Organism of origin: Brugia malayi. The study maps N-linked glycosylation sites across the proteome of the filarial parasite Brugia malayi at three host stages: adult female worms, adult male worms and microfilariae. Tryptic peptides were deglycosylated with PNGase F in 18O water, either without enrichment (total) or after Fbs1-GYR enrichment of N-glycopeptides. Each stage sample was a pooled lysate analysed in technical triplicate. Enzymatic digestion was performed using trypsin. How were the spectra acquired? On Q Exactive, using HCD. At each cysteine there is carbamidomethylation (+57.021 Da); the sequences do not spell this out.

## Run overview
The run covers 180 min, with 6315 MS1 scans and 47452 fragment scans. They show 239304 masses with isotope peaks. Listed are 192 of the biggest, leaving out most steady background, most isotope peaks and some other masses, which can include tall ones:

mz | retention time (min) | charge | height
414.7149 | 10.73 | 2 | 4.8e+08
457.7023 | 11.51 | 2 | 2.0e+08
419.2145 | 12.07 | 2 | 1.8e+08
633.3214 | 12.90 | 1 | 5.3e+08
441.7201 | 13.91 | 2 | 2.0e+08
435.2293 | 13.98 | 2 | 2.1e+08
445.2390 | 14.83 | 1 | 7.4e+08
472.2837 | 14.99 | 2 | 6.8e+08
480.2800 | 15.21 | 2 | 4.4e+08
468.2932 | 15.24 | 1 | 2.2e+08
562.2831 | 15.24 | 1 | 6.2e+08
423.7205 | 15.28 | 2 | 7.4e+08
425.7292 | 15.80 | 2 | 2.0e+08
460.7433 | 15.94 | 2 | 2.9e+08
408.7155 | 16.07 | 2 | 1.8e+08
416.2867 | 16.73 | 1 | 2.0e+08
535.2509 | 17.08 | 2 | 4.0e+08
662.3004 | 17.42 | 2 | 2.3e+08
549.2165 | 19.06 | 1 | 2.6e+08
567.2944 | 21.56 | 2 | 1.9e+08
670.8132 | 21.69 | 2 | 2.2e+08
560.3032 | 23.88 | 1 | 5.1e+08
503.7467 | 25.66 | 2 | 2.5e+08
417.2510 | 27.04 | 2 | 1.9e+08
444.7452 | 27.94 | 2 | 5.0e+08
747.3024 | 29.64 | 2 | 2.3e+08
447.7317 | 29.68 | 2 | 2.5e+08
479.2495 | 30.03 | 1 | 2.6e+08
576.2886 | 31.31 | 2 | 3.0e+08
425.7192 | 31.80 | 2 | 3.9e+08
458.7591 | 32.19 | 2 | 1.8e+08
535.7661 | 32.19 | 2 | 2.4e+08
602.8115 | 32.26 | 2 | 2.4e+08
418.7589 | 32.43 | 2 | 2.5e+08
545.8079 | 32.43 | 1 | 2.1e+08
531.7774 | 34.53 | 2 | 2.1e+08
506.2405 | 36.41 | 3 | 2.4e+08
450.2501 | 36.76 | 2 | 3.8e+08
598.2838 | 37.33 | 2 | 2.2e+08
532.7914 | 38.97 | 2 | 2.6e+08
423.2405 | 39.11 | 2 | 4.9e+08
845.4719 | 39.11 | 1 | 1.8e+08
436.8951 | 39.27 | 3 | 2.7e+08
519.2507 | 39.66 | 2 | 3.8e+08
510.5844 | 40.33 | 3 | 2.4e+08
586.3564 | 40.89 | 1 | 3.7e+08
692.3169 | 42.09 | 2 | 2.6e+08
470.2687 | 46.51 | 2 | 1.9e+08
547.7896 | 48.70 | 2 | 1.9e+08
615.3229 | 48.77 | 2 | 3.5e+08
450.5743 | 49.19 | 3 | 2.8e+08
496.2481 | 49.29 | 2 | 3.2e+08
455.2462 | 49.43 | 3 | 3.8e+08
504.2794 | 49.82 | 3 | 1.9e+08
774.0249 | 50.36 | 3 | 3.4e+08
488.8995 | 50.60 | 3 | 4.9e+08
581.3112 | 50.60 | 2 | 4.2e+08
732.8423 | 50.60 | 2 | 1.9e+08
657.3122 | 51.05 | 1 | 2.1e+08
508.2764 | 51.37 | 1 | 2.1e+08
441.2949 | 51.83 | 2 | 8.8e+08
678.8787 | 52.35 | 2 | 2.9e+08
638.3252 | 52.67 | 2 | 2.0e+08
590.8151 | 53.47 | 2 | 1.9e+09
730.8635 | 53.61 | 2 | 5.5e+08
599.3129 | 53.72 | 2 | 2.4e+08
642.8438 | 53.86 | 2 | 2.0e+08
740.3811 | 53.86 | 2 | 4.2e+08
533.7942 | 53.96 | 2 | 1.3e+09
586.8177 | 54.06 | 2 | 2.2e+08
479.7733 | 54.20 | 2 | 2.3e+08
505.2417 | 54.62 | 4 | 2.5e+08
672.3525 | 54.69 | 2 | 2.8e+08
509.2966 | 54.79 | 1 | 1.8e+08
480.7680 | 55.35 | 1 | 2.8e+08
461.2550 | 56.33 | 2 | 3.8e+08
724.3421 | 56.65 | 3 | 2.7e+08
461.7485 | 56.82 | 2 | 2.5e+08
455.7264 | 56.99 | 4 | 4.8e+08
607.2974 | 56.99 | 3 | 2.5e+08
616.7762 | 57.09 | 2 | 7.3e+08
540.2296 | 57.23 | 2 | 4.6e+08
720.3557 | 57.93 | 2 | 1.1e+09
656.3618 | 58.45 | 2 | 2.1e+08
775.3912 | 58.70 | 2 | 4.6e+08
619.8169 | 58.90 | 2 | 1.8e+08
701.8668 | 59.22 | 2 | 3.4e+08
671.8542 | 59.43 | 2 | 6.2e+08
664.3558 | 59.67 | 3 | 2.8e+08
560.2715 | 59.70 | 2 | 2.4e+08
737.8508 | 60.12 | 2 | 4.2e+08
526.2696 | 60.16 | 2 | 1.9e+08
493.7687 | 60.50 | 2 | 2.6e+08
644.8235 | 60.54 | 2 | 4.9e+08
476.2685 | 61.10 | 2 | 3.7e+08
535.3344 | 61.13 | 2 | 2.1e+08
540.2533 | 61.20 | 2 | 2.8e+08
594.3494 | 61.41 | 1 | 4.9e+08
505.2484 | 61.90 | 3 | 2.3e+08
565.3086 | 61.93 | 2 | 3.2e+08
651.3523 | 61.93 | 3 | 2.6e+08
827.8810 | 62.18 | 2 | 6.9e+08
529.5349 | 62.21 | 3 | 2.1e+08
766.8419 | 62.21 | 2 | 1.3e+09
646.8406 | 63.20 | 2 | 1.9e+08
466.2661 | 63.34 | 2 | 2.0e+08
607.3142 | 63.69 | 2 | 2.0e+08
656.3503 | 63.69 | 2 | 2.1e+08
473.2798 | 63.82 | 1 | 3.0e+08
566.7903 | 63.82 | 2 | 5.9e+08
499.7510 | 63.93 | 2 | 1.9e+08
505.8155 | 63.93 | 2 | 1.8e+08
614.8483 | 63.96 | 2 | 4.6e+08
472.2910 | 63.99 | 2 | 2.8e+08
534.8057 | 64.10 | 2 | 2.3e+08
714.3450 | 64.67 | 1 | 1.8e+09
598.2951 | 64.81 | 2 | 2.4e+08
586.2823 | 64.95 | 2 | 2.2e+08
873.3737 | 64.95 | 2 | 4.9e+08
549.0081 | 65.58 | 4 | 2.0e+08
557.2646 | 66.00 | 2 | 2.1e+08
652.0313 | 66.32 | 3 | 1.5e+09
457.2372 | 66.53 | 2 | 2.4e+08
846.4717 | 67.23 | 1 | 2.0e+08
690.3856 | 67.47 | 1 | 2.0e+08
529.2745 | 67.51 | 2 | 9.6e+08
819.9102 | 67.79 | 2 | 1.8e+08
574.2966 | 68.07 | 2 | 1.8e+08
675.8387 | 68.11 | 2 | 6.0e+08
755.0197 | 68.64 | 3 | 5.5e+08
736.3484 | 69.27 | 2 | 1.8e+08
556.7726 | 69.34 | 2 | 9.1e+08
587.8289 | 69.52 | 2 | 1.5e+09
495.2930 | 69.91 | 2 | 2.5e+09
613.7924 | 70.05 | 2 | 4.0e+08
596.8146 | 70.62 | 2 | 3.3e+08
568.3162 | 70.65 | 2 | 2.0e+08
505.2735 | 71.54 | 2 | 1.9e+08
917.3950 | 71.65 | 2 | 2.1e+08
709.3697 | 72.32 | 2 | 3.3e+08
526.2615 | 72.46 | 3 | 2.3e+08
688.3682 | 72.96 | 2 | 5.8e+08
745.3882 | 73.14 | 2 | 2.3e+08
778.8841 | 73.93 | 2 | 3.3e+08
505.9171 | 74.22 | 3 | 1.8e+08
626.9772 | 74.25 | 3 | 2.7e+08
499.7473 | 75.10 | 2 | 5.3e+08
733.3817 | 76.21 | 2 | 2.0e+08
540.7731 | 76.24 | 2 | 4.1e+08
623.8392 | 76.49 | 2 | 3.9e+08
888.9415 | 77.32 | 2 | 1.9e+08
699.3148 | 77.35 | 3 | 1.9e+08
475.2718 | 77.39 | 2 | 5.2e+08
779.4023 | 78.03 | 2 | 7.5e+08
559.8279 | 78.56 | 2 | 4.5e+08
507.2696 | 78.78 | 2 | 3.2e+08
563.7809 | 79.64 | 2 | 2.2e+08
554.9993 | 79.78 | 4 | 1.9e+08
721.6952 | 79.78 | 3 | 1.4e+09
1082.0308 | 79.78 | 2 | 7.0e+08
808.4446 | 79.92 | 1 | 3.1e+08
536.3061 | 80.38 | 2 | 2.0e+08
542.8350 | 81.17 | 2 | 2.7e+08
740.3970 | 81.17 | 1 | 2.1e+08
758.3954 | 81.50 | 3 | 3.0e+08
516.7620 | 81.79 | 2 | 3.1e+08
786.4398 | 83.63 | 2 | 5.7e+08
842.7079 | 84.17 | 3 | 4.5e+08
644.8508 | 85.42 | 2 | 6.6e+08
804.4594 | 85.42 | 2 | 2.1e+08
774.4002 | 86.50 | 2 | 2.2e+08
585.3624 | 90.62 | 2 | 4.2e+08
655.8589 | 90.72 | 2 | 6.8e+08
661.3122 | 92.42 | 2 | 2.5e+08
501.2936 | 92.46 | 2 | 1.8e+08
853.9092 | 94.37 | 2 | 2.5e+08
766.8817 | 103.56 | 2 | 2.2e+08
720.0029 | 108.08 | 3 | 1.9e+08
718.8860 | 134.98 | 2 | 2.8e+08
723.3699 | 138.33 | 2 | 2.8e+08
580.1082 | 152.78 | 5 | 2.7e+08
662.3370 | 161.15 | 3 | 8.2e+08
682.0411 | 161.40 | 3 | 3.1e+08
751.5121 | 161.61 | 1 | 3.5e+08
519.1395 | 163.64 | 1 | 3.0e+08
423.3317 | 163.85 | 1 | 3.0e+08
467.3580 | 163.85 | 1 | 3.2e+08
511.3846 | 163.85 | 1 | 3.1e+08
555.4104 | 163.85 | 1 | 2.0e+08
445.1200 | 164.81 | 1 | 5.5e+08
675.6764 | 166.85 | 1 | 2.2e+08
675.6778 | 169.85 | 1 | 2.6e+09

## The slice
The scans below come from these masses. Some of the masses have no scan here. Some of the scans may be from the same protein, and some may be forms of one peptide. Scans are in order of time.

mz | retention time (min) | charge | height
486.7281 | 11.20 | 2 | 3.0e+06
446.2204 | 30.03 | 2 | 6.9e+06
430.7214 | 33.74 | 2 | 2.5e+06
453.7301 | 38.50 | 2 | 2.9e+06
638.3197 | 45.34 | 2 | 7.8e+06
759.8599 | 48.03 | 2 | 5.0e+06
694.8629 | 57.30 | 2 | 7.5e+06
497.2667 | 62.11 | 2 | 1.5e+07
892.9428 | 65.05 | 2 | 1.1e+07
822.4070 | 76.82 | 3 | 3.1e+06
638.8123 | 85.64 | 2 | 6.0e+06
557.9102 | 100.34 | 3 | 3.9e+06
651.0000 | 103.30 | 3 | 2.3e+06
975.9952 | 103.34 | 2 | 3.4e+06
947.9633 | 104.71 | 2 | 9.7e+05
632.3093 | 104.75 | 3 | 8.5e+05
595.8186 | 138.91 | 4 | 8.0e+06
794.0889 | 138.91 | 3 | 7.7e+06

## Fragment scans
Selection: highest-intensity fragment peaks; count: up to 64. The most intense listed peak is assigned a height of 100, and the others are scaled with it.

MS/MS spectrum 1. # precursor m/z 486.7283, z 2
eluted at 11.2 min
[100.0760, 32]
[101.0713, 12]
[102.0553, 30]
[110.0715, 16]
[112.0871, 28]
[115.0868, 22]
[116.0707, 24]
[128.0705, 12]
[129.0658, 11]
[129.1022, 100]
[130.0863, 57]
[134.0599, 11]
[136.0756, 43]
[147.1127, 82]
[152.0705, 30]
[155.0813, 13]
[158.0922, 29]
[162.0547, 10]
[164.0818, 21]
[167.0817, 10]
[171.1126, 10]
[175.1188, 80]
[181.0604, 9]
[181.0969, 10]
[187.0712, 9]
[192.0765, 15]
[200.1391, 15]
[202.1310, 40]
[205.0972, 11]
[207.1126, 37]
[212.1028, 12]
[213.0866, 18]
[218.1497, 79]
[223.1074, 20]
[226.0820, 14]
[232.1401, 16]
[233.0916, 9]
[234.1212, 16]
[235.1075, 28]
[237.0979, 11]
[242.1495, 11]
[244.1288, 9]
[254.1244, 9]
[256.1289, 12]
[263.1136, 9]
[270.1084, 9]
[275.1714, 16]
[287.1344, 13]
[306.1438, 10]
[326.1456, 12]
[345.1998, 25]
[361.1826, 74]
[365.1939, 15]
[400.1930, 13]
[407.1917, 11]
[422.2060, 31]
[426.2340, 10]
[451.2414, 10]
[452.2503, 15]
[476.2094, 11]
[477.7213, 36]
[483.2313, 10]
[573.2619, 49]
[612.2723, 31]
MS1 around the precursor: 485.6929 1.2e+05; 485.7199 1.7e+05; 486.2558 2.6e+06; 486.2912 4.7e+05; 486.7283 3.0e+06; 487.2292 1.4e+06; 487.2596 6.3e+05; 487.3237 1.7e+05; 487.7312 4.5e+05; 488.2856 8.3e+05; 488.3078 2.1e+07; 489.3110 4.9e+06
Proposed peptide: ENRPDGER - 95%
Peaks accounted for: a1+ = 102.0553, R-NH3 immonium = 112.0871, y1-NH3+ = 158.0922, y1+ = 175.1188, b2-H2O+ = 226.0820, internal PDG = 270.1084, y5++ = 287.1344, b6-H2O++ = 326.1456, y3+ = 361.1826, b3+ = 400.1930, y7++ = 422.2060, y4+ = 476.2094, prec-H2O++ = 477.7213, internal NRPD = 483.2313, y5+ = 573.2619, b5+ = 612.2723

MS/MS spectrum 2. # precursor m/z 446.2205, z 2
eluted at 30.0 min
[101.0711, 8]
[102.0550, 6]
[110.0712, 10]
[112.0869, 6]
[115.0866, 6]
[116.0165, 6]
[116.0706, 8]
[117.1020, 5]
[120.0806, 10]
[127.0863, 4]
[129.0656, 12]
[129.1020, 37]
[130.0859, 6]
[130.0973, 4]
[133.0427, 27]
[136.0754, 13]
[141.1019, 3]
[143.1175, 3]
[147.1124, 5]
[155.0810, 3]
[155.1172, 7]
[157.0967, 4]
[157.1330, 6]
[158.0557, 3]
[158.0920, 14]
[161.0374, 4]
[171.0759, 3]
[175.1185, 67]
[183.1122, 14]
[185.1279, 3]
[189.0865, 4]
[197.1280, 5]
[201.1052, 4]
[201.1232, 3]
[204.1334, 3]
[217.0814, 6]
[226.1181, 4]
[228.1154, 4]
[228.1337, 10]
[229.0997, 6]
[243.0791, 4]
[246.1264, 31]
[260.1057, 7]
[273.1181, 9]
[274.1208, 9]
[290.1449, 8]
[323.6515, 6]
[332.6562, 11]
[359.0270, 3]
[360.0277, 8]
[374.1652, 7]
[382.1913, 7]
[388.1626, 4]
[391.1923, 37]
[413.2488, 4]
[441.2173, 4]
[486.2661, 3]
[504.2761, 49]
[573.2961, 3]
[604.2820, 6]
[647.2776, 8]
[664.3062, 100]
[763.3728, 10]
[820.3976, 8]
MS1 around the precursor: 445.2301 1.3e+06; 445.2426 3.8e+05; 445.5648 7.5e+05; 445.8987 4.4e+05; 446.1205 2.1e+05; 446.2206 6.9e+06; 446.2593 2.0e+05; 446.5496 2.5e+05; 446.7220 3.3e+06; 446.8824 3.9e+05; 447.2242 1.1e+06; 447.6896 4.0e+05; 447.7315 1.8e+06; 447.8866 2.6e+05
Proposed peptide: AGVCLTDR - 99%
Peaks accounted for: a2+ = 101.0711, R-NH3 immonium = 112.0869, b2+ = 129.0656, internal GV-CO = 129.1020, C(cam) immonium = 133.0427, internal GV = 157.0967, y1-NH3+ = 158.0920, y1+ = 175.1185, internal TD-CO = 189.0865, internal TD = 217.0814, b3+ = 228.1337, internal CL-CO = 246.1264, internal VC = 260.1057, y2-NH3+ = 273.1181, internal CL = 274.1208, y2+ = 290.1449, y5-H2O++ = 323.6515, y5++ = 332.6562, y3-NH3+ = 374.1652, y6++ = 382.1913, b4+ = 388.1626, y3+ = 391.1923, y4-H2O+ = 486.2661, y4+ = 504.2761, y5-NH3+ = 647.2776, y5+ = 664.3062, y6+ = 763.3728, y7+ = 820.3976

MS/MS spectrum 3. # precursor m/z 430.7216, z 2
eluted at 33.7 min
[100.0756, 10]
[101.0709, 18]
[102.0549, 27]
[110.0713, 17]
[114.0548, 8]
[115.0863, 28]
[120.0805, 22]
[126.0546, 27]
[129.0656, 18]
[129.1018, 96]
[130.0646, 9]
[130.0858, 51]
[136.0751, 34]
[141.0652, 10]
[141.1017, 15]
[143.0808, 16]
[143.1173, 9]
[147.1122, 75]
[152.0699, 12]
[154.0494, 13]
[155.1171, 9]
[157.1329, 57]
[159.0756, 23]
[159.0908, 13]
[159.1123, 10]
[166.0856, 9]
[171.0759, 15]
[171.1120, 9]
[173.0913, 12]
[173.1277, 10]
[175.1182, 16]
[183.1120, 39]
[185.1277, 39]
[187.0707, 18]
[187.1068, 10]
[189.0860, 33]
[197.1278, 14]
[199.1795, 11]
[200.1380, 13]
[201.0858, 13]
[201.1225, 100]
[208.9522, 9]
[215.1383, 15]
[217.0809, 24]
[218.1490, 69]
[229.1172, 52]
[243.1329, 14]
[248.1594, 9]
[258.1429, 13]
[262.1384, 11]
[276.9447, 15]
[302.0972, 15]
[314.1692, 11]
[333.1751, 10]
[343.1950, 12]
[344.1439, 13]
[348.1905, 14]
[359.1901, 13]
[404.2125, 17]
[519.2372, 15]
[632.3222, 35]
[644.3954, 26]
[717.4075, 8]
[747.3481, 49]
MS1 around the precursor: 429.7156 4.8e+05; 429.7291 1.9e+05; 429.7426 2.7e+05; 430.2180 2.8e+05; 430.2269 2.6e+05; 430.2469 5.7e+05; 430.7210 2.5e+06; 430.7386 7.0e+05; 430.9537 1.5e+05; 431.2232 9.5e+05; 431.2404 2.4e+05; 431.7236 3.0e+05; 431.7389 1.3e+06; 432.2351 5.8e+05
Proposed peptide: IDLDADAK - 99%
Peaks accounted for: y1-H2O+ = 129.1018, y1-NH3+ = 130.0858, y1+ = 147.1122, y2-H2O+ = 200.1380, a2+ = 201.1225, y2+ = 218.1490, b2+ = 229.1172, internal DAD = 302.0972, y3+ = 333.1751, internal DLD = 344.1439, y4+ = 404.2125, y5+ = 519.2372, y6+ = 632.3222, y7+ = 747.3481

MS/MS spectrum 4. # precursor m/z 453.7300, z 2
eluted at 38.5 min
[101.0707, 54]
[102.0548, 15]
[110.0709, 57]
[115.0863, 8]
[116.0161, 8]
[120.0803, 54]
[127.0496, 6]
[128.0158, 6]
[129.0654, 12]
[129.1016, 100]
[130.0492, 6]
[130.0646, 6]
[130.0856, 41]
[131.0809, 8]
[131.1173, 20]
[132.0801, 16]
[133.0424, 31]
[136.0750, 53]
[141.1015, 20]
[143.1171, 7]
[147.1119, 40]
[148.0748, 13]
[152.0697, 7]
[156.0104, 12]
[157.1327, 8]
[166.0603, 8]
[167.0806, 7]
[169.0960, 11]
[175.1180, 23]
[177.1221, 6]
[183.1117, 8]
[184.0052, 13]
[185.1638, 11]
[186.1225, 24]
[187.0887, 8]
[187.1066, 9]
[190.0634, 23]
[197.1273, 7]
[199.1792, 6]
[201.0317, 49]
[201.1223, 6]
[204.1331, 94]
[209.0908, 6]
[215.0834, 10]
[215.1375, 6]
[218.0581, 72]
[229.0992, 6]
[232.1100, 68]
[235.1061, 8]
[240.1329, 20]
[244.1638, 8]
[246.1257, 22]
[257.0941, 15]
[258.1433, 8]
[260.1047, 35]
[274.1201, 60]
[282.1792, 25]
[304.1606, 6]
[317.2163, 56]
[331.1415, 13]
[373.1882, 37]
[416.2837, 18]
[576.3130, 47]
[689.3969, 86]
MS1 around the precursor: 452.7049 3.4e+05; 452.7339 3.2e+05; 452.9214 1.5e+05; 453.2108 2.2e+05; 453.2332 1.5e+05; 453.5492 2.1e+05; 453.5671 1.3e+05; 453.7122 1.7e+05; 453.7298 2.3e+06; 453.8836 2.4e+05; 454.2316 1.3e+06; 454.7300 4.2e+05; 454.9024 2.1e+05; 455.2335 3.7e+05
Proposed peptide: GCLCVIGK - 99%
Peaks accounted for: y1-H2O+ = 129.1016, y1-NH3+ = 130.0856, C(cam) immonium = 133.0424, y1+ = 147.1119, y2-H2O+ = 186.1225, y2-NH3+ = 187.1066, a2+ = 190.0634, y2+ = 204.1331, b2+ = 218.0581, y3+ = 317.2163, b3+ = 331.1415, internal LCV = 373.1882, y4+ = 416.2837, y5+ = 576.3130, y6+ = 689.3969

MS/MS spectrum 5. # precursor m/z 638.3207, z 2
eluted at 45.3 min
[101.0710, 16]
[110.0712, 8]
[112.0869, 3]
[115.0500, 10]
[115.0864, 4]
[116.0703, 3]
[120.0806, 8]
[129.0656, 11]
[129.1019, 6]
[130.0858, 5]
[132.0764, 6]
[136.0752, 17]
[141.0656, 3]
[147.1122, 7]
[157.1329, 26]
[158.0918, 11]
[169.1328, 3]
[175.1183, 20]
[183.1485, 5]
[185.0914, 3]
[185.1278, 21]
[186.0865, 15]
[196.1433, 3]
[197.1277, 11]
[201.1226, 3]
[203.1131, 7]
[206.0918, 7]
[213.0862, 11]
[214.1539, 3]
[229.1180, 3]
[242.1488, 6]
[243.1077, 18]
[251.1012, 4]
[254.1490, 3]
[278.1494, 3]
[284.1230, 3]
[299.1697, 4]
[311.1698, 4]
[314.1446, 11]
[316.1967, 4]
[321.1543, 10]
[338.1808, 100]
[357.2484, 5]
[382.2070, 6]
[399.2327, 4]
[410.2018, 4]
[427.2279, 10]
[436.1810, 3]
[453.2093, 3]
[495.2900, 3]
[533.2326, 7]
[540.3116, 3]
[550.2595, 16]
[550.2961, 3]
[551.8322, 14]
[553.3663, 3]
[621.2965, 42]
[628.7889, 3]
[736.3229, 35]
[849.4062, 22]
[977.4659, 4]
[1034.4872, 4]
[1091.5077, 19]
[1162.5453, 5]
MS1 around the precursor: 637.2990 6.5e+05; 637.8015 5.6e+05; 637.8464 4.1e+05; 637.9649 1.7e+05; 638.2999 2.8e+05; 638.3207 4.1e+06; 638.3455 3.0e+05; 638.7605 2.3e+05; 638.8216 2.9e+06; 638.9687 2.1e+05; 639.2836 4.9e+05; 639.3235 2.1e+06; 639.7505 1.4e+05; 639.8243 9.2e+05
Proposed peptide: IAGGQIDAPDYR - 99%
Peaks accounted for: Q immonium = 101.0710, R-NH3 immonium = 112.0869, internal GG = 115.0500, internal AG = 129.0656, Y immonium = 136.0752, a2+ = 157.1329, y1-NH3+ = 158.0918, y1+ = 175.1183, internal PD-CO = 185.0914, b2+ = 185.1278, internal GQ = 186.0865, internal ID-CO = 201.1226, internal PD = 213.0862, a3+ = 214.1539, internal ID = 229.1180, b3+ = 242.1488, internal GGQ = 243.1077, internal DAP = 284.1230, b4+ = 299.1697, internal AGGQ = 314.1446, y2-NH3+ = 321.1543, y2+ = 338.1808, a5+ = 399.2327, b5-NH3+ = 410.2018, b5+ = 427.2279, y3-NH3+ = 436.1810, y3+ = 453.2093, y4-NH3+ = 533.2326, b6+ = 540.3116, y4+ = 550.2595, y5+ = 621.2965, y6+ = 736.3229, y7+ = 849.4062, y8+ = 977.4659, y9+ = 1034.4872, y10+ = 1091.5077, y11+ = 1162.5453

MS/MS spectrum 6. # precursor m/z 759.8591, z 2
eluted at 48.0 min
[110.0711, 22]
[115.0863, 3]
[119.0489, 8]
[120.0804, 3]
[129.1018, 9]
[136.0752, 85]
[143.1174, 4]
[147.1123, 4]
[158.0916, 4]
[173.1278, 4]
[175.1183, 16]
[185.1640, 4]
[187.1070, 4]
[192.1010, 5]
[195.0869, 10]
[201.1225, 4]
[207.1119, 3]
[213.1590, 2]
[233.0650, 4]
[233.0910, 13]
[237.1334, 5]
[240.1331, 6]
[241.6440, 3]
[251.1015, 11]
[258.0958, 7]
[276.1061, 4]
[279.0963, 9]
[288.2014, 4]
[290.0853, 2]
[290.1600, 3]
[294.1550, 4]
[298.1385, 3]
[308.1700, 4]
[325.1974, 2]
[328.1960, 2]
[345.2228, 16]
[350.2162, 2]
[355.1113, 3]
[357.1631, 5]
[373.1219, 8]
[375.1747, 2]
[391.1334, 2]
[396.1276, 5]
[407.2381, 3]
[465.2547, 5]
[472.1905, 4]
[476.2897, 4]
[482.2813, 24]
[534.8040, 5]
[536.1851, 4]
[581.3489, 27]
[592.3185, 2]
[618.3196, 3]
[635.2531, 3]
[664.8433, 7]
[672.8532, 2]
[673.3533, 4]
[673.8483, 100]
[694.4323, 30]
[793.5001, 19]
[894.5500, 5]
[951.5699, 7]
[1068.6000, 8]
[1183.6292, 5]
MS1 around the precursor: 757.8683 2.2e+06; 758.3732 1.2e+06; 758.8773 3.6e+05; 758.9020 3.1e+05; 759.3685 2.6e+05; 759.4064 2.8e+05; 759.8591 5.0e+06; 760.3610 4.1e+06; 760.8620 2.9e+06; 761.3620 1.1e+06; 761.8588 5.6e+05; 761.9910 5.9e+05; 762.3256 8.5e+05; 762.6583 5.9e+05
Proposed peptide: no peptide assigned

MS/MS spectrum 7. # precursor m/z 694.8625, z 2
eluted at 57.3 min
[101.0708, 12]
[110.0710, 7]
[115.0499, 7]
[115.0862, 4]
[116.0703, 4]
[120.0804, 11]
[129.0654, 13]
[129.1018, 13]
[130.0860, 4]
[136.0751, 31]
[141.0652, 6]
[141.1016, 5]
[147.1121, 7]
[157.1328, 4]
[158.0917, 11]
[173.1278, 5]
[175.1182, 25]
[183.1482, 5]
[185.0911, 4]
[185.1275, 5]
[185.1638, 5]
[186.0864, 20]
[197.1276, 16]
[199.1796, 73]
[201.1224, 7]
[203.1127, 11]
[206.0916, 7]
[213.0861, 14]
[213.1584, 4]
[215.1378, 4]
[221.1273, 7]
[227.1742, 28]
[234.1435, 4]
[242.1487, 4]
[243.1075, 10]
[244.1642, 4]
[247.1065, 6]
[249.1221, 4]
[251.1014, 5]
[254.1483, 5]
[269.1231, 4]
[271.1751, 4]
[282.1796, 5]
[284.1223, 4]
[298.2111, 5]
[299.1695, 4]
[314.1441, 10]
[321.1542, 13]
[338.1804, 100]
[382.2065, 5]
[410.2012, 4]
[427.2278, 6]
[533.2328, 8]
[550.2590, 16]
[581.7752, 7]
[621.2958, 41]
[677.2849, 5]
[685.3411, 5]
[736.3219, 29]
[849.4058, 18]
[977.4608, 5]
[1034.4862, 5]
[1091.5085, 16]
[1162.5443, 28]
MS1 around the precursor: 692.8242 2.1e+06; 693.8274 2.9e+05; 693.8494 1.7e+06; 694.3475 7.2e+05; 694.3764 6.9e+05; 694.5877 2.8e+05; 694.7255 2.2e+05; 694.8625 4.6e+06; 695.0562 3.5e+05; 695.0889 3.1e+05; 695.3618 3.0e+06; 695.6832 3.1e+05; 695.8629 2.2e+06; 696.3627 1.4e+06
Relative to scan 5, the neutral mass is about 113.08 Da heavier. The peaks in common include scan 5's y4+, y5+, y6+, y7+, y8+, y9+, y10+ and y11+. Moved by the same mass: that scan's b2+ to 298.2111 (b3+ here).
Proposed peptide: LIAGGQIDAPDYR - 99%
Peaks accounted for: Q immonium = 101.0708, internal GG = 115.0499, internal AG = 129.0654, Y immonium = 136.0751, internal IA-CO = 157.1328, y1-NH3+ = 158.0917, y1+ = 175.1182, internal PD-CO = 185.0911, internal IA = 185.1275, internal GQ = 186.0864, a2+ = 199.1796, internal PD = 213.0861, b2+ = 227.1742, internal QI = 242.1487, internal GGQ = 243.1075, internal DAP = 284.1223, b3+ = 298.2111, internal GQI = 299.1695, internal AGGQ = 314.1441, y2-NH3+ = 321.1542, y2+ = 338.1804, y4-NH3+ = 533.2328, y4+ = 550.2590, y11++ = 581.7752, y5+ = 621.2958, y6+ = 736.3219, y7+ = 849.4058, y8+ = 977.4608, y9+ = 1034.4862, y10+ = 1091.5085, y11+ = 1162.5443

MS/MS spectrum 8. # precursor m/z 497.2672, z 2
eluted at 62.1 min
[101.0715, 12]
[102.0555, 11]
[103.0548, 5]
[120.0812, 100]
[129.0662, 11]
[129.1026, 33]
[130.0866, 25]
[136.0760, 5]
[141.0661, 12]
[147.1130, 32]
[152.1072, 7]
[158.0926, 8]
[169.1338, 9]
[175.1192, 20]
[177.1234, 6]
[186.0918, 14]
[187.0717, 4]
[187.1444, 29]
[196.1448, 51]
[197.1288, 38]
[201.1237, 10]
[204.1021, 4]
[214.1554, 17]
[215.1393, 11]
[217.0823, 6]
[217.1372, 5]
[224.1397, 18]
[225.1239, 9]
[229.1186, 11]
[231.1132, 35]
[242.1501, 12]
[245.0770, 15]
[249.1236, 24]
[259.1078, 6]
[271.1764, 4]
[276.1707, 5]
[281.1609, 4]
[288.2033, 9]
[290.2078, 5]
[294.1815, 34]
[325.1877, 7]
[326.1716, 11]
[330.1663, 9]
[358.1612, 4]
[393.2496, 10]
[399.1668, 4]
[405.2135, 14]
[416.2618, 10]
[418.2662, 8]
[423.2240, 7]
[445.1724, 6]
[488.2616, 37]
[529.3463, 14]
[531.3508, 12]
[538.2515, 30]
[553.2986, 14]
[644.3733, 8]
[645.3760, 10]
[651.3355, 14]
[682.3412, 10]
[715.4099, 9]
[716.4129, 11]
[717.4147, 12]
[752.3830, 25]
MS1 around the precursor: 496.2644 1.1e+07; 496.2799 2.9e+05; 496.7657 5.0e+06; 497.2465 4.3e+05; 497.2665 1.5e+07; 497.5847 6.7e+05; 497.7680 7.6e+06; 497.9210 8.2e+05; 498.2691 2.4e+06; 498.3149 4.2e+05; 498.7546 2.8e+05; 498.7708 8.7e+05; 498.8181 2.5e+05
Proposed peptide: QLTLDEFK - 98%
Peaks accounted for: a1+ = 101.0715, E immonium = 102.0555, F immonium = 120.0812, y1-H2O+ = 129.1026, y1-NH3+ = 130.0866, y1+ = 147.1130, internal LT-CO = 187.1444, internal LT-H2O = 197.1288, internal LD-CO = 201.1237, a2+ = 214.1554, internal LT = 215.1393, internal DE-CO = 217.0823, b2-H2O+ = 224.1397, b2-NH3+ = 225.1239, internal LD = 229.1186, b2+ = 242.1501, internal DE = 245.0770, y2-H2O+ = 276.1707, y2+ = 294.1815, b3-H2O+ = 325.1877, y5++ = 326.1716, internal TLD = 330.1663, internal LDE = 358.1612, y3-H2O+ = 405.2135, y3+ = 423.2240, prec-H2O++ = 488.2616, y4+ = 538.2515, b5-H2O+ = 553.2986, y5+ = 651.3355, b6-H2O+ = 682.3412, y6+ = 752.3830

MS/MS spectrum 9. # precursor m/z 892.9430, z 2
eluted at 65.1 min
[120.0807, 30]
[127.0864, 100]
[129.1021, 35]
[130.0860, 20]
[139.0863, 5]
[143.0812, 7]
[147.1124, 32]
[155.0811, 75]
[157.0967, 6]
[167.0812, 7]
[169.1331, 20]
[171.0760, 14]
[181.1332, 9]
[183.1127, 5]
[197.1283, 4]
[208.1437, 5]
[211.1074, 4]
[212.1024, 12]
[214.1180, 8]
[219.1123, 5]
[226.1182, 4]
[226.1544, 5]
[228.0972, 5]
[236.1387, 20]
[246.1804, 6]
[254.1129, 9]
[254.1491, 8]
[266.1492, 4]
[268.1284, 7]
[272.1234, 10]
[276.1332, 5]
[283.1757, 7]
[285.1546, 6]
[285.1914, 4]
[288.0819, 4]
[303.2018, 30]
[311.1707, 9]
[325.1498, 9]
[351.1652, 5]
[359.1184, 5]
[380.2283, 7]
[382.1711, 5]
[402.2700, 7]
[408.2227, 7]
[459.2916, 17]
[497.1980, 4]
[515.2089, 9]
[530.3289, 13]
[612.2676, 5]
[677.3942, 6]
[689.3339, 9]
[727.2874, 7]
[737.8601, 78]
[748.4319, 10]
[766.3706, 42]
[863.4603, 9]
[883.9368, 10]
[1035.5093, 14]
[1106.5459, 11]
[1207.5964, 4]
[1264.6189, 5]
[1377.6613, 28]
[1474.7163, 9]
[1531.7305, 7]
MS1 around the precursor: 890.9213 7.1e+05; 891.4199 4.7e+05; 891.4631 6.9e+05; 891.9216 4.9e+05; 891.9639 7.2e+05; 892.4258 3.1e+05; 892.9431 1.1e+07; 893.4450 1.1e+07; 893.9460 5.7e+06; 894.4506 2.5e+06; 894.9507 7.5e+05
Proposed peptide: GPVGPP(+15.99)GTAGDDAFAGVGVK - 90%
Peaks accounted for: F immonium = 120.0807, a2+ = 127.0864, y1-H2O+ = 129.1021, y1-NH3+ = 130.0860, internal P(+15.99)G-CO = 143.0812, y1+ = 147.1124, b2+ = 155.0811, internal VG = 157.0967, internal PV-CO = 169.1331, internal P(+15.99)G = 171.0760, internal PP(+15.99)-CO = 183.1127, internal PV = 197.1283, internal PP(+15.99) = 211.1074, internal GVG = 214.1180, internal AF = 219.1123, a3+ = 226.1544, b3-H2O+ = 236.1387, y2+ = 246.1804, internal P(+15.99)GT-H2O = 254.1129, b3+ = 254.1491, internal GPP(+15.99) = 268.1284, internal P(+15.99)GT = 272.1234, internal FAG = 276.1332, a4+ = 283.1757, internal AGVG = 285.1546, y3-H2O+ = 285.1914, internal GDD = 288.0819, y3+ = 303.2018, b4+ = 311.1707, internal GPP(+15.99)G = 325.1498, internal AGDD = 359.1184, a5+ = 380.2283, y4+ = 402.2700, b5+ = 408.2227, y5+ = 459.2916, internal P(+15.99)GTAGD = 515.2089, y6+ = 530.3289, y7+ = 677.3942, y15++ = 689.3339, y16++ = 737.8601, y8+ = 748.4319, y17++ = 766.3706, y9+ = 863.4603, prec-H2O++ = 883.9368, y11+ = 1035.5093, y12+ = 1106.5459, y13+ = 1207.5964, y14+ = 1264.6189, y15+ = 1377.6613, y16+ = 1474.7163, y17+ = 1531.7305

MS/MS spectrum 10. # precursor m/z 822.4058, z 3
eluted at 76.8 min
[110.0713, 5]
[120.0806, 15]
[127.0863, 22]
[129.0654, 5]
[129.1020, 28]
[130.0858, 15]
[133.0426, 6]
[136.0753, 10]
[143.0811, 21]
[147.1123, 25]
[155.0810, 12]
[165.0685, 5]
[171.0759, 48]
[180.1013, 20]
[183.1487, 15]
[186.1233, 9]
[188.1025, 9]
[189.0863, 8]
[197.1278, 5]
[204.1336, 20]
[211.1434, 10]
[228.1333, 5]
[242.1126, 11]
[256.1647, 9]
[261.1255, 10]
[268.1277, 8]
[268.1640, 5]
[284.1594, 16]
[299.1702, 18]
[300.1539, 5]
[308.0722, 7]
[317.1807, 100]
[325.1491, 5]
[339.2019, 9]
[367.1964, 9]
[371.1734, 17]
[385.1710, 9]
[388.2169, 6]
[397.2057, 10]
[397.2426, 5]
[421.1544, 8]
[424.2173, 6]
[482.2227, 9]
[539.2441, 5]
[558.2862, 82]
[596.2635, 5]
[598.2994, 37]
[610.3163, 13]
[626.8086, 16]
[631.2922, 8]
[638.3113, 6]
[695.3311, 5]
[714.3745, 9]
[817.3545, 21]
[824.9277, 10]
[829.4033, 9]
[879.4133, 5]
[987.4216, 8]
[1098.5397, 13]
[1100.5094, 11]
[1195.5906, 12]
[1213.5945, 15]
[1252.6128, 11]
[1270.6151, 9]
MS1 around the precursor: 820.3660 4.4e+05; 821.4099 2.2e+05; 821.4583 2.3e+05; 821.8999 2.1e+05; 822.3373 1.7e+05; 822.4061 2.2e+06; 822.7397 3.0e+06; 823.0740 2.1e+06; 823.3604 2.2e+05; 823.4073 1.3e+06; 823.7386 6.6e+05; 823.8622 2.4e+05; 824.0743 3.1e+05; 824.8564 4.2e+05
Proposed peptide: LM(+15.99)CPIGEP(+15.99)GLIGPP(+15.99)GVDGVP(+15.99)GAP(+15.99)GK - 70%; alternatively other - 30%
Peaks accounted for: internal GP-CO = 127.0863, internal GA = 129.0654, y1-H2O+ = 129.1020, y1-NH3+ = 130.0858, C(cam) immonium = 133.0426, internal P(+15.99)G-CO = 143.0811, y1+ = 147.1123, internal GP = 155.0810, internal P(+15.99)G = 171.0759, internal PI-CO = 183.1487, y2-H2O+ = 186.1233, b2-CH4SO+ = 197.1278, y2+ = 204.1336, internal PI = 211.1434, internal P(+15.99)GA = 242.1126, b2+ = 261.1255, internal GPP(+15.99) = 268.1277, internal PIG = 268.1640, internal P(+15.99)GL = 284.1594, y3-H2O+ = 299.1702, y3-NH3+ = 300.1539, internal M(+15.99)C = 308.0722, y3+ = 317.1807, internal GPP(+15.99)G = 325.1491, internal PP(+15.99)GV = 367.1964, internal CPI = 371.1734, internal P(+15.99)GVD = 385.1710, y4+ = 388.2169, internal PIGE = 397.2057, internal P(+15.99)GLI = 397.2426, b3+ = 421.1544, internal PP(+15.99)GVD = 482.2227, internal PP(+15.99)GVDG = 539.2441, y6+ = 558.2862, y13++ = 598.2994, y14++ = 626.8086, b5+ = 631.2922, y8+ = 714.3745, b7+ = 817.3545, y18++ = 824.9277, y9+ = 829.4033, b9+ = 987.4216, y12+ = 1098.5397, b10+ = 1100.5094, y13+ = 1195.5906, b11+ = 1213.5945, y14+ = 1252.6128, b12+ = 1270.6151

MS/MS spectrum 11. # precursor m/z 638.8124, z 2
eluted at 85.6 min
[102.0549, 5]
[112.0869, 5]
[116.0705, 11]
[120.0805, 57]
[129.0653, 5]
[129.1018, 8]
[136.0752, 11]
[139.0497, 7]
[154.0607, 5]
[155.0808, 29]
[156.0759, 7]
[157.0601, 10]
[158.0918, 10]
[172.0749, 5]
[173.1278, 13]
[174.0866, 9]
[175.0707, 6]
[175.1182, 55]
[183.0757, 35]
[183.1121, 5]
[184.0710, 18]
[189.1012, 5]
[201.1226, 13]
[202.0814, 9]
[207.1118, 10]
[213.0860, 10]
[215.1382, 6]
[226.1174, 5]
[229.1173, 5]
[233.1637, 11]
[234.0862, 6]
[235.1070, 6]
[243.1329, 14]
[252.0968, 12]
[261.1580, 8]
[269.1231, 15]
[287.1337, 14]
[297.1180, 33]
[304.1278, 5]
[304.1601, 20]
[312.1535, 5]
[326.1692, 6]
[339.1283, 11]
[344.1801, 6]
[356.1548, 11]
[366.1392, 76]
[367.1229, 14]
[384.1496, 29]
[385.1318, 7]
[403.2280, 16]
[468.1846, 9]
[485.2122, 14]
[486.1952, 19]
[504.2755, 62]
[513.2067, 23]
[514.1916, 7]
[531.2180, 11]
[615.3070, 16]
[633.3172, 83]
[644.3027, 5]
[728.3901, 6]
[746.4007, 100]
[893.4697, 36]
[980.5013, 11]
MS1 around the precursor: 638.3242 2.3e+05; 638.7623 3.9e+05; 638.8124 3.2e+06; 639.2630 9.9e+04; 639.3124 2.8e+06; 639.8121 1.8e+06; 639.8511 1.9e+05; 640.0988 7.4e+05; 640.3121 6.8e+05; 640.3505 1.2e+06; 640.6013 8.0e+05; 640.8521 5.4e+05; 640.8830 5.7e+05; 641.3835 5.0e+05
Proposed peptide: (-17.03)-QANSFLETVER - 99%
Peaks accounted for: E immonium = 102.0549, R-NH3 immonium = 112.0869, F immonium = 120.0805, a2+ = 155.0808, y1-NH3+ = 158.0918, internal TV-CO = 173.1278, internal NS-CO = 174.0866, y1+ = 175.1182, b2+ = 183.0757, internal TV-H2O = 183.1121, internal NS-H2O = 184.0710, internal TV = 201.1226, internal NS = 202.0814, internal SF-CO = 207.1118, internal LE-CO = 215.1382, internal VE = 229.1173, internal FL-CO = 233.1637, internal SF = 235.1070, internal LE = 243.1329, internal FL = 261.1580, a3+ = 269.1231, y2-NH3+ = 287.1337, b3+ = 297.1180, y2+ = 304.1601, internal LET-H2O = 326.1692, internal LET = 344.1801, a4+ = 356.1548, b4-H2O+ = 366.1392, b4-NH3+ = 367.1229, b4+ = 384.1496, y3+ = 403.2280, y4+ = 504.2755, b5-H2O+ = 513.2067, b5-NH3+ = 514.1916, b5+ = 531.2180, y5-H2O+ = 615.3070, y5+ = 633.3172, b6+ = 644.3027, y6-H2O+ = 728.3901, y6+ = 746.4007, y7+ = 893.4697, y8+ = 980.5013

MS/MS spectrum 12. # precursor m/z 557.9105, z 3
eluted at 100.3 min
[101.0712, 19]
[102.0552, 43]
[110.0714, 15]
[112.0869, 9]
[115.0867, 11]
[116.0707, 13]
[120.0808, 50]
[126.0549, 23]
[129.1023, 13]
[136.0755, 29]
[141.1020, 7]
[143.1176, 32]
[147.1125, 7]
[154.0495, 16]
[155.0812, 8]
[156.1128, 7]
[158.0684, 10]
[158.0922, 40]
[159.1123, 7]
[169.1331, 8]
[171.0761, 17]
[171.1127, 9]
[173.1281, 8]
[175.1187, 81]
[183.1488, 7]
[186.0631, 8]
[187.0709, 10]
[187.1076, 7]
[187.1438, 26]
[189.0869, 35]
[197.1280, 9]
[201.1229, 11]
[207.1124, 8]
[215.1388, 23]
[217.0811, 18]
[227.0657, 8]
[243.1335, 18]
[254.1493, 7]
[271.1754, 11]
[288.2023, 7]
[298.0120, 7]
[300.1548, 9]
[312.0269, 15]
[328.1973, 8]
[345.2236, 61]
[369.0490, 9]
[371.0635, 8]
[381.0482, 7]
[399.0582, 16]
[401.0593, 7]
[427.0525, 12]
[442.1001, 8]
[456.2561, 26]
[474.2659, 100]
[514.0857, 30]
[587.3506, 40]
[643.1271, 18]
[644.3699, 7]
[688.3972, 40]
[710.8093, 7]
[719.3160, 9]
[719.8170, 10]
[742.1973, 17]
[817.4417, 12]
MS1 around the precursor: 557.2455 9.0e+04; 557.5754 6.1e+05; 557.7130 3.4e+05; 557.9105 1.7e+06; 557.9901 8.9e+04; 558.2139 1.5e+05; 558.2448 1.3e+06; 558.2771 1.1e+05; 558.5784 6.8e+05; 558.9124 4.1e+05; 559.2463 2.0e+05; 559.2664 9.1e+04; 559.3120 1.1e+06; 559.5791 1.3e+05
Proposed peptide: no confident match

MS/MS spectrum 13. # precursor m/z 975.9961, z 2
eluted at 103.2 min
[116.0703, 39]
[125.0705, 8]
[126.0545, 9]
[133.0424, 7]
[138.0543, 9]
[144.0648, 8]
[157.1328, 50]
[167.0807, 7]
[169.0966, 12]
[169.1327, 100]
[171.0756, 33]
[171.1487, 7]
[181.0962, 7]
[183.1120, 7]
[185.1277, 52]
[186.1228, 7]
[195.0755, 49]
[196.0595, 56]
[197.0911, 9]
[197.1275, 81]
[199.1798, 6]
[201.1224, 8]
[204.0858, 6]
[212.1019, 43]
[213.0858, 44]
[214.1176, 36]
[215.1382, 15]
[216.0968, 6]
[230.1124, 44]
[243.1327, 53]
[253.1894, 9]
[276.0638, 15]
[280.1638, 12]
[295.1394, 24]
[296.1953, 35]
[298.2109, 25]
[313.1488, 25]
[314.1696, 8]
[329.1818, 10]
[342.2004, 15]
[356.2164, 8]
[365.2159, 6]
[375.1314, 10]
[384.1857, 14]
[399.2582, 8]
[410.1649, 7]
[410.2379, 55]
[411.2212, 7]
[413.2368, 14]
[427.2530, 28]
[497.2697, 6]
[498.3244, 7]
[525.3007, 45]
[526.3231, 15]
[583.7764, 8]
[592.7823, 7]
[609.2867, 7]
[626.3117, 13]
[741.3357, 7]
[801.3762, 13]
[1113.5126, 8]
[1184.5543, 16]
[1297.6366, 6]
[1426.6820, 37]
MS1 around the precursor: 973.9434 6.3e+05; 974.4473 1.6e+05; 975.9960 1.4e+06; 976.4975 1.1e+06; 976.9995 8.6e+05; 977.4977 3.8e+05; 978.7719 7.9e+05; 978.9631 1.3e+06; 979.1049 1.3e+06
Proposed peptide: AILEVCDPNTALEPVVNP - 99%
Peaks accounted for: y1+ = 116.0703, C(cam) immonium = 133.0424, a2+ = 157.1328, b2+ = 185.1277, y2-H2O+ = 212.1019, y2-NH3+ = 213.0858, y2+ = 230.1124, internal PNT-H2O = 295.1394, internal PVV = 296.1953, b3+ = 298.2109, internal PNT = 313.1488, internal ALE = 314.1696, y3+ = 329.1818, internal LEV = 342.2004, internal ILE = 356.2164, internal VCD = 375.1314, internal PNTA = 384.1857, a4+ = 399.2582, y4-H2O+ = 410.2379, y4-NH3+ = 411.2212, b4+ = 427.2530, internal PNTAL = 497.2697, a5+ = 498.3244, y5+ = 525.3007, b5+ = 526.3231, internal PNTALE = 626.3117, b7+ = 801.3762, b10+ = 1113.5126, b11+ = 1184.5543, b12+ = 1297.6366, b13+ = 1426.6820

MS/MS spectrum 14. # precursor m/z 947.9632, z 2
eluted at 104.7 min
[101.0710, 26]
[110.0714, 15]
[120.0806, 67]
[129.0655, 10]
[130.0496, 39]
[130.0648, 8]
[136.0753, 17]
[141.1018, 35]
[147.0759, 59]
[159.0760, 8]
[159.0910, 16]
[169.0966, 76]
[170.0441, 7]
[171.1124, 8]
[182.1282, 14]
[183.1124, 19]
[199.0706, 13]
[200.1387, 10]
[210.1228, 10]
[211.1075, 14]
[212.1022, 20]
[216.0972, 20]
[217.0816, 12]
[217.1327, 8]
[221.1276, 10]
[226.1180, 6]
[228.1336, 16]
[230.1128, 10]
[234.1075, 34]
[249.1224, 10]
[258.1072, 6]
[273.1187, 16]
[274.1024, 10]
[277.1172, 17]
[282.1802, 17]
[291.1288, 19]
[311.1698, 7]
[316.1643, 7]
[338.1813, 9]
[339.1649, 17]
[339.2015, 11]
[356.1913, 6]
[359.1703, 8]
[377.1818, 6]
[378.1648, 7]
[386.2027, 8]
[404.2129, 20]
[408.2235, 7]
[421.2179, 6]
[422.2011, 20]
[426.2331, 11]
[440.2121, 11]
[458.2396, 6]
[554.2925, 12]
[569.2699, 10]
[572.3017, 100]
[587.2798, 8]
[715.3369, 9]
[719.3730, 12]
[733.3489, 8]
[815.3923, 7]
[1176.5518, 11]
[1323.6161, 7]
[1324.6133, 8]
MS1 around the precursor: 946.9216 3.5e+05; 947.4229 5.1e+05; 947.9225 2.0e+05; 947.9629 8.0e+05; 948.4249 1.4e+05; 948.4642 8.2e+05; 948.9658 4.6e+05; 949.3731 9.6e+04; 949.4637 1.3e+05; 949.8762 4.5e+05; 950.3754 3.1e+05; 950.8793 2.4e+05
Proposed peptide: QVQTFEVSADAFPALGSQ - 99%
Peaks accounted for: a1+ = 101.0710, F immonium = 120.0806, y1-H2O+ = 129.0655, y1-NH3+ = 130.0496, internal PA-CO = 141.1018, y1+ = 147.0759, internal SA = 159.0760, internal PA = 169.0966, internal LG = 171.1124, a2+ = 200.1387, b2-H2O+ = 210.1228, b2-NH3+ = 211.1075, internal QT-H2O = 212.1022, y2-H2O+ = 216.0972, y2-NH3+ = 217.0816, internal TF-CO = 221.1276, b2+ = 228.1336, internal QT = 230.1128, y2+ = 234.1075, internal TF = 249.1224, internal ADA = 258.1072, y3-H2O+ = 273.1187, y3-NH3+ = 274.1024, internal FE = 277.1172, internal PAL = 282.1802, y3+ = 291.1288, internal AFP = 316.1643, b3-H2O+ = 338.1813, b3-NH3+ = 339.1649, internal PALG = 339.2015, b3+ = 356.1913, internal QTF-H2O = 359.1703, internal QTF = 377.1818, internal TFE = 378.1648, y4-H2O+ = 386.2027, y4+ = 404.2129, internal PALGS = 426.2331, b4-NH3+ = 440.2121, y6-H2O+ = 554.2925, y6+ = 572.3017, b5-NH3+ = 587.2798, b6-H2O+ = 715.3369, y7+ = 719.3730, b6+ = 733.3489, b7-NH3+ = 815.3923, b11+ = 1176.5518, b12+ = 1323.6161, b12+ iso1 = 1324.6133

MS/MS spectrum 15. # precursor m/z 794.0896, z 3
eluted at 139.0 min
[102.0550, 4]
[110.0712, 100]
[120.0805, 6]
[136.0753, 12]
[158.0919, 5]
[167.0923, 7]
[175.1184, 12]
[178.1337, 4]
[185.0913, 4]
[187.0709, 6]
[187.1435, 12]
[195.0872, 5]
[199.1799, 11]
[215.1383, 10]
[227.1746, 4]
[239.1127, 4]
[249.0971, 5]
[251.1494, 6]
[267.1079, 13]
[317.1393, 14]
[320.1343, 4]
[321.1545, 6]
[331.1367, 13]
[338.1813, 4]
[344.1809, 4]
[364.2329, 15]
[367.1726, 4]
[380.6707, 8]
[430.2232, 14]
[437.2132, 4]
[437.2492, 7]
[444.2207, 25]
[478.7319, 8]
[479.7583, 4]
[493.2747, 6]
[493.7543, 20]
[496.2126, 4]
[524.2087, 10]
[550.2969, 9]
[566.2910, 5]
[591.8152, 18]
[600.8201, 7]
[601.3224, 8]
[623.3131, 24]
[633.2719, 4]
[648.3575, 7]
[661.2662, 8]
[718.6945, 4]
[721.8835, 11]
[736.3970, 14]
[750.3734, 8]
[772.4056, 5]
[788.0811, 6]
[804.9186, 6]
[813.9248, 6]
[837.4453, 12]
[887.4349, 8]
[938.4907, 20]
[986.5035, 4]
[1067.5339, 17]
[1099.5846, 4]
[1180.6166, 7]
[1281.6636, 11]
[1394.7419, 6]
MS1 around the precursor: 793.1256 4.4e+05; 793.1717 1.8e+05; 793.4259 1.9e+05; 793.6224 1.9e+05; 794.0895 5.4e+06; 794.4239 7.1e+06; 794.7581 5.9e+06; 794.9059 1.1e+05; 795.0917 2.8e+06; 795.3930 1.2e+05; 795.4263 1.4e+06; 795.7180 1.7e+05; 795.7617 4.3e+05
Proposed peptide: ILHEAEGHVITLETTIGEVYR - 99%
Peaks accounted for: E immonium = 102.0550, H immonium = 110.0712, Y immonium = 136.0753, y1-NH3+ = 158.0919, internal GH-CO = 167.0923, y1+ = 175.1184, internal EG = 187.0709, internal IT-CO = 187.1435, internal GH = 195.0872, a2+ = 199.1799, internal IT = 215.1383, b2+ = 227.1746, internal HE-CO = 239.1127, internal HE-H2O = 249.0971, internal LH = 251.1494, internal HE = 267.1079, y2-NH3+ = 321.1545, y2+ = 338.1813, internal TLE = 344.1809, b3+ = 364.2329, y3+ = 437.2492, b8++ = 444.2207, b4+ = 493.2747, b9++ = 493.7543, b10++ = 550.2969, y4+ = 566.2910, b11-H2O++ = 591.8152, b11++ = 600.8201, b11++ iso1 = 601.3224, y5+ = 623.3131, b12-H2O++ = 648.3575, y19+++ = 718.6945, b13++ = 721.8835, y6+ = 736.3970, b7+ = 750.3734, b14++ = 772.4056, prec-H2O+++ = 788.0811, b15-H2O++ = 813.9248, y7+ = 837.4453, b8+ = 887.4349, y8+ = 938.4907, b9+ = 986.5035, y9+ = 1067.5339, b10+ = 1099.5846, y10+ = 1180.6166, y11+ = 1281.6636, y12+ = 1394.7419

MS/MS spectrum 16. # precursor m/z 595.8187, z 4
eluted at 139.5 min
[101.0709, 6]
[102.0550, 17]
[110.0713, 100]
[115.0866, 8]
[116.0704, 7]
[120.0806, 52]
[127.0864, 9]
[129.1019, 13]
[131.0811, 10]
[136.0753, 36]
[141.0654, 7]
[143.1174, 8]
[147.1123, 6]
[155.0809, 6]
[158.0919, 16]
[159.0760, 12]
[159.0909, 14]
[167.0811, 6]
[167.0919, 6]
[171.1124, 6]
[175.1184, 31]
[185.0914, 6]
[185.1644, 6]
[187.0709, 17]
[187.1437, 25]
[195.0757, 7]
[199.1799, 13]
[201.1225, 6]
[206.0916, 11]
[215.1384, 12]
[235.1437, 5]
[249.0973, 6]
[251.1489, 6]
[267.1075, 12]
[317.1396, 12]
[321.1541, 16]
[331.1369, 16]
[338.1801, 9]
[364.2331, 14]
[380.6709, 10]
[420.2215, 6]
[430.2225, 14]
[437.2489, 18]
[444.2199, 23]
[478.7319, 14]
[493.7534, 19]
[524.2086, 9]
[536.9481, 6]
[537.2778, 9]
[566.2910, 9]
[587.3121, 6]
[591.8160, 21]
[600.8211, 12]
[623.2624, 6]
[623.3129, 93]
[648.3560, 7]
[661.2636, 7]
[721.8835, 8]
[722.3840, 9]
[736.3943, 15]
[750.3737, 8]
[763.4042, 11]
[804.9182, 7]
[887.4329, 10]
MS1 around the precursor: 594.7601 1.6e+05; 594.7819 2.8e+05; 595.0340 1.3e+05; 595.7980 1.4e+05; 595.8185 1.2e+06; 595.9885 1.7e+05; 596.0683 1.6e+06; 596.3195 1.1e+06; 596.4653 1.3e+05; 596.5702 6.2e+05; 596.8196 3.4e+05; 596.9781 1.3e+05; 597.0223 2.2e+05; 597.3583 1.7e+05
Same neutral mass as scan 15, in a different charge state and at about the same time. The peaks in common include scan 15's b11++, b13++, y1+, y2+, y3+, y4+, y5+ and y6+.
Proposed peptide: ILHEAEGHVITLETTIGEVYR - 99%
Peaks accounted for: E immonium = 102.0550, H immonium = 110.0713, Y immonium = 136.0753, internal IG-CO = 143.1174, y1-NH3+ = 158.0919, internal EG-CO = 159.0760, internal IG = 171.1124, y1+ = 175.1184, internal EG = 187.0709, internal IT-CO = 187.1437, a2+ = 199.1799, internal IT = 215.1384, internal HE-H2O = 249.0973, internal LH = 251.1489, internal HE = 267.1075, y2-NH3+ = 321.1541, y2+ = 338.1801, b3+ = 364.2331, y3-NH3+ = 420.2215, y3+ = 437.2489, b8++ = 444.2199, b9++ = 493.7534, y4+ = 566.2910, b11-H2O++ = 591.8160, b11++ = 600.8211, y5+ = 623.3129, b12-H2O++ = 648.3560, b13++ = 721.8835, a7+ = 722.3840, y6+ = 736.3943, b7+ = 750.3737, b14-H2O++ = 763.4042, b8+ = 887.4329

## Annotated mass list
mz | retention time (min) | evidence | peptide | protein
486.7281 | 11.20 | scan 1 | ENRPDGER | Bma-vig-1
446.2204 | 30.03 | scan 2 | AGVCLTDR | Bm7560 (A0A0K0JSW5)
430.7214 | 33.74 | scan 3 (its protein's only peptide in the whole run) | IDLDADAK | Bma-glod-4 (rests on one peptide)
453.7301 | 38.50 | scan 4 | GCLCVIGK | bma-ccg-1
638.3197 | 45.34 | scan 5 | IAGGQIDAPDYR | Bm7560 (A0A0K0JSW5)
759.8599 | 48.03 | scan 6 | unknown | -
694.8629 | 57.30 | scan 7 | LIAGGQIDAPDYR | Bm7560 (A0A0K0JSW5)
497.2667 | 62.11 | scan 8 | QLTLDEFK | Bma-vig-1
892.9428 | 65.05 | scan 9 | GPVGPP(+15.99)GTAGDDAFAGVGVK | bma-col-121
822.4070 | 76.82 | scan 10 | LM(+15.99)CPIGEP(+15.99)GLIGPP(+15.99)GVDGVP(+15.99)GAP(+15.99)GK (uncertain) | bma-col-121, if the peptide is right
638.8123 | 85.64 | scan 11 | (-17.03)-QANSFLETVER | bma-col-121
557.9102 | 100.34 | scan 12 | unknown | -
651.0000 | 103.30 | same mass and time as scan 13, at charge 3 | AILEVCDPNTALEPVVNP | Bm7560 (A0A0K0JSW5)
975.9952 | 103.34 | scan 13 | AILEVCDPNTALEPVVNP | Bm7560 (A0A0K0JSW5)
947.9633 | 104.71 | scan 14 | QVQTFEVSADAFPALGSQ | Bma-vig-1
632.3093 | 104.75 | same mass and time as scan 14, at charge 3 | QVQTFEVSADAFPALGSQ | Bma-vig-1
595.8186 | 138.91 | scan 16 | ILHEAEGHVITLETTIGEVYR | bma-snr-1
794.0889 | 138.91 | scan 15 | ILHEAEGHVITLETTIGEVYR | bma-snr-1

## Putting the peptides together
- Scans 1, 8 and 14: 3 peptides of BMA-VIG-1 (Bma-vig-1, A0A0H5S2C6). These scans cover residues 95-102, 319-326 and 422-439 of its 439 residues.
- Scans 2, 5, 7 and 13: 4 peptides of Bm7560 (Bm7560, A0A0K0JSW5). These scans cover residues 44-51, 312-324 and 347-364 of its 364 residues.
- Scans 9 and 11: 2 peptides of BMA-COL-121 (bma-col-121, A0A0H5SA59). These scans cover residues 82-92 and 199-218 of its 318 residues. Scan 10 may belong here too.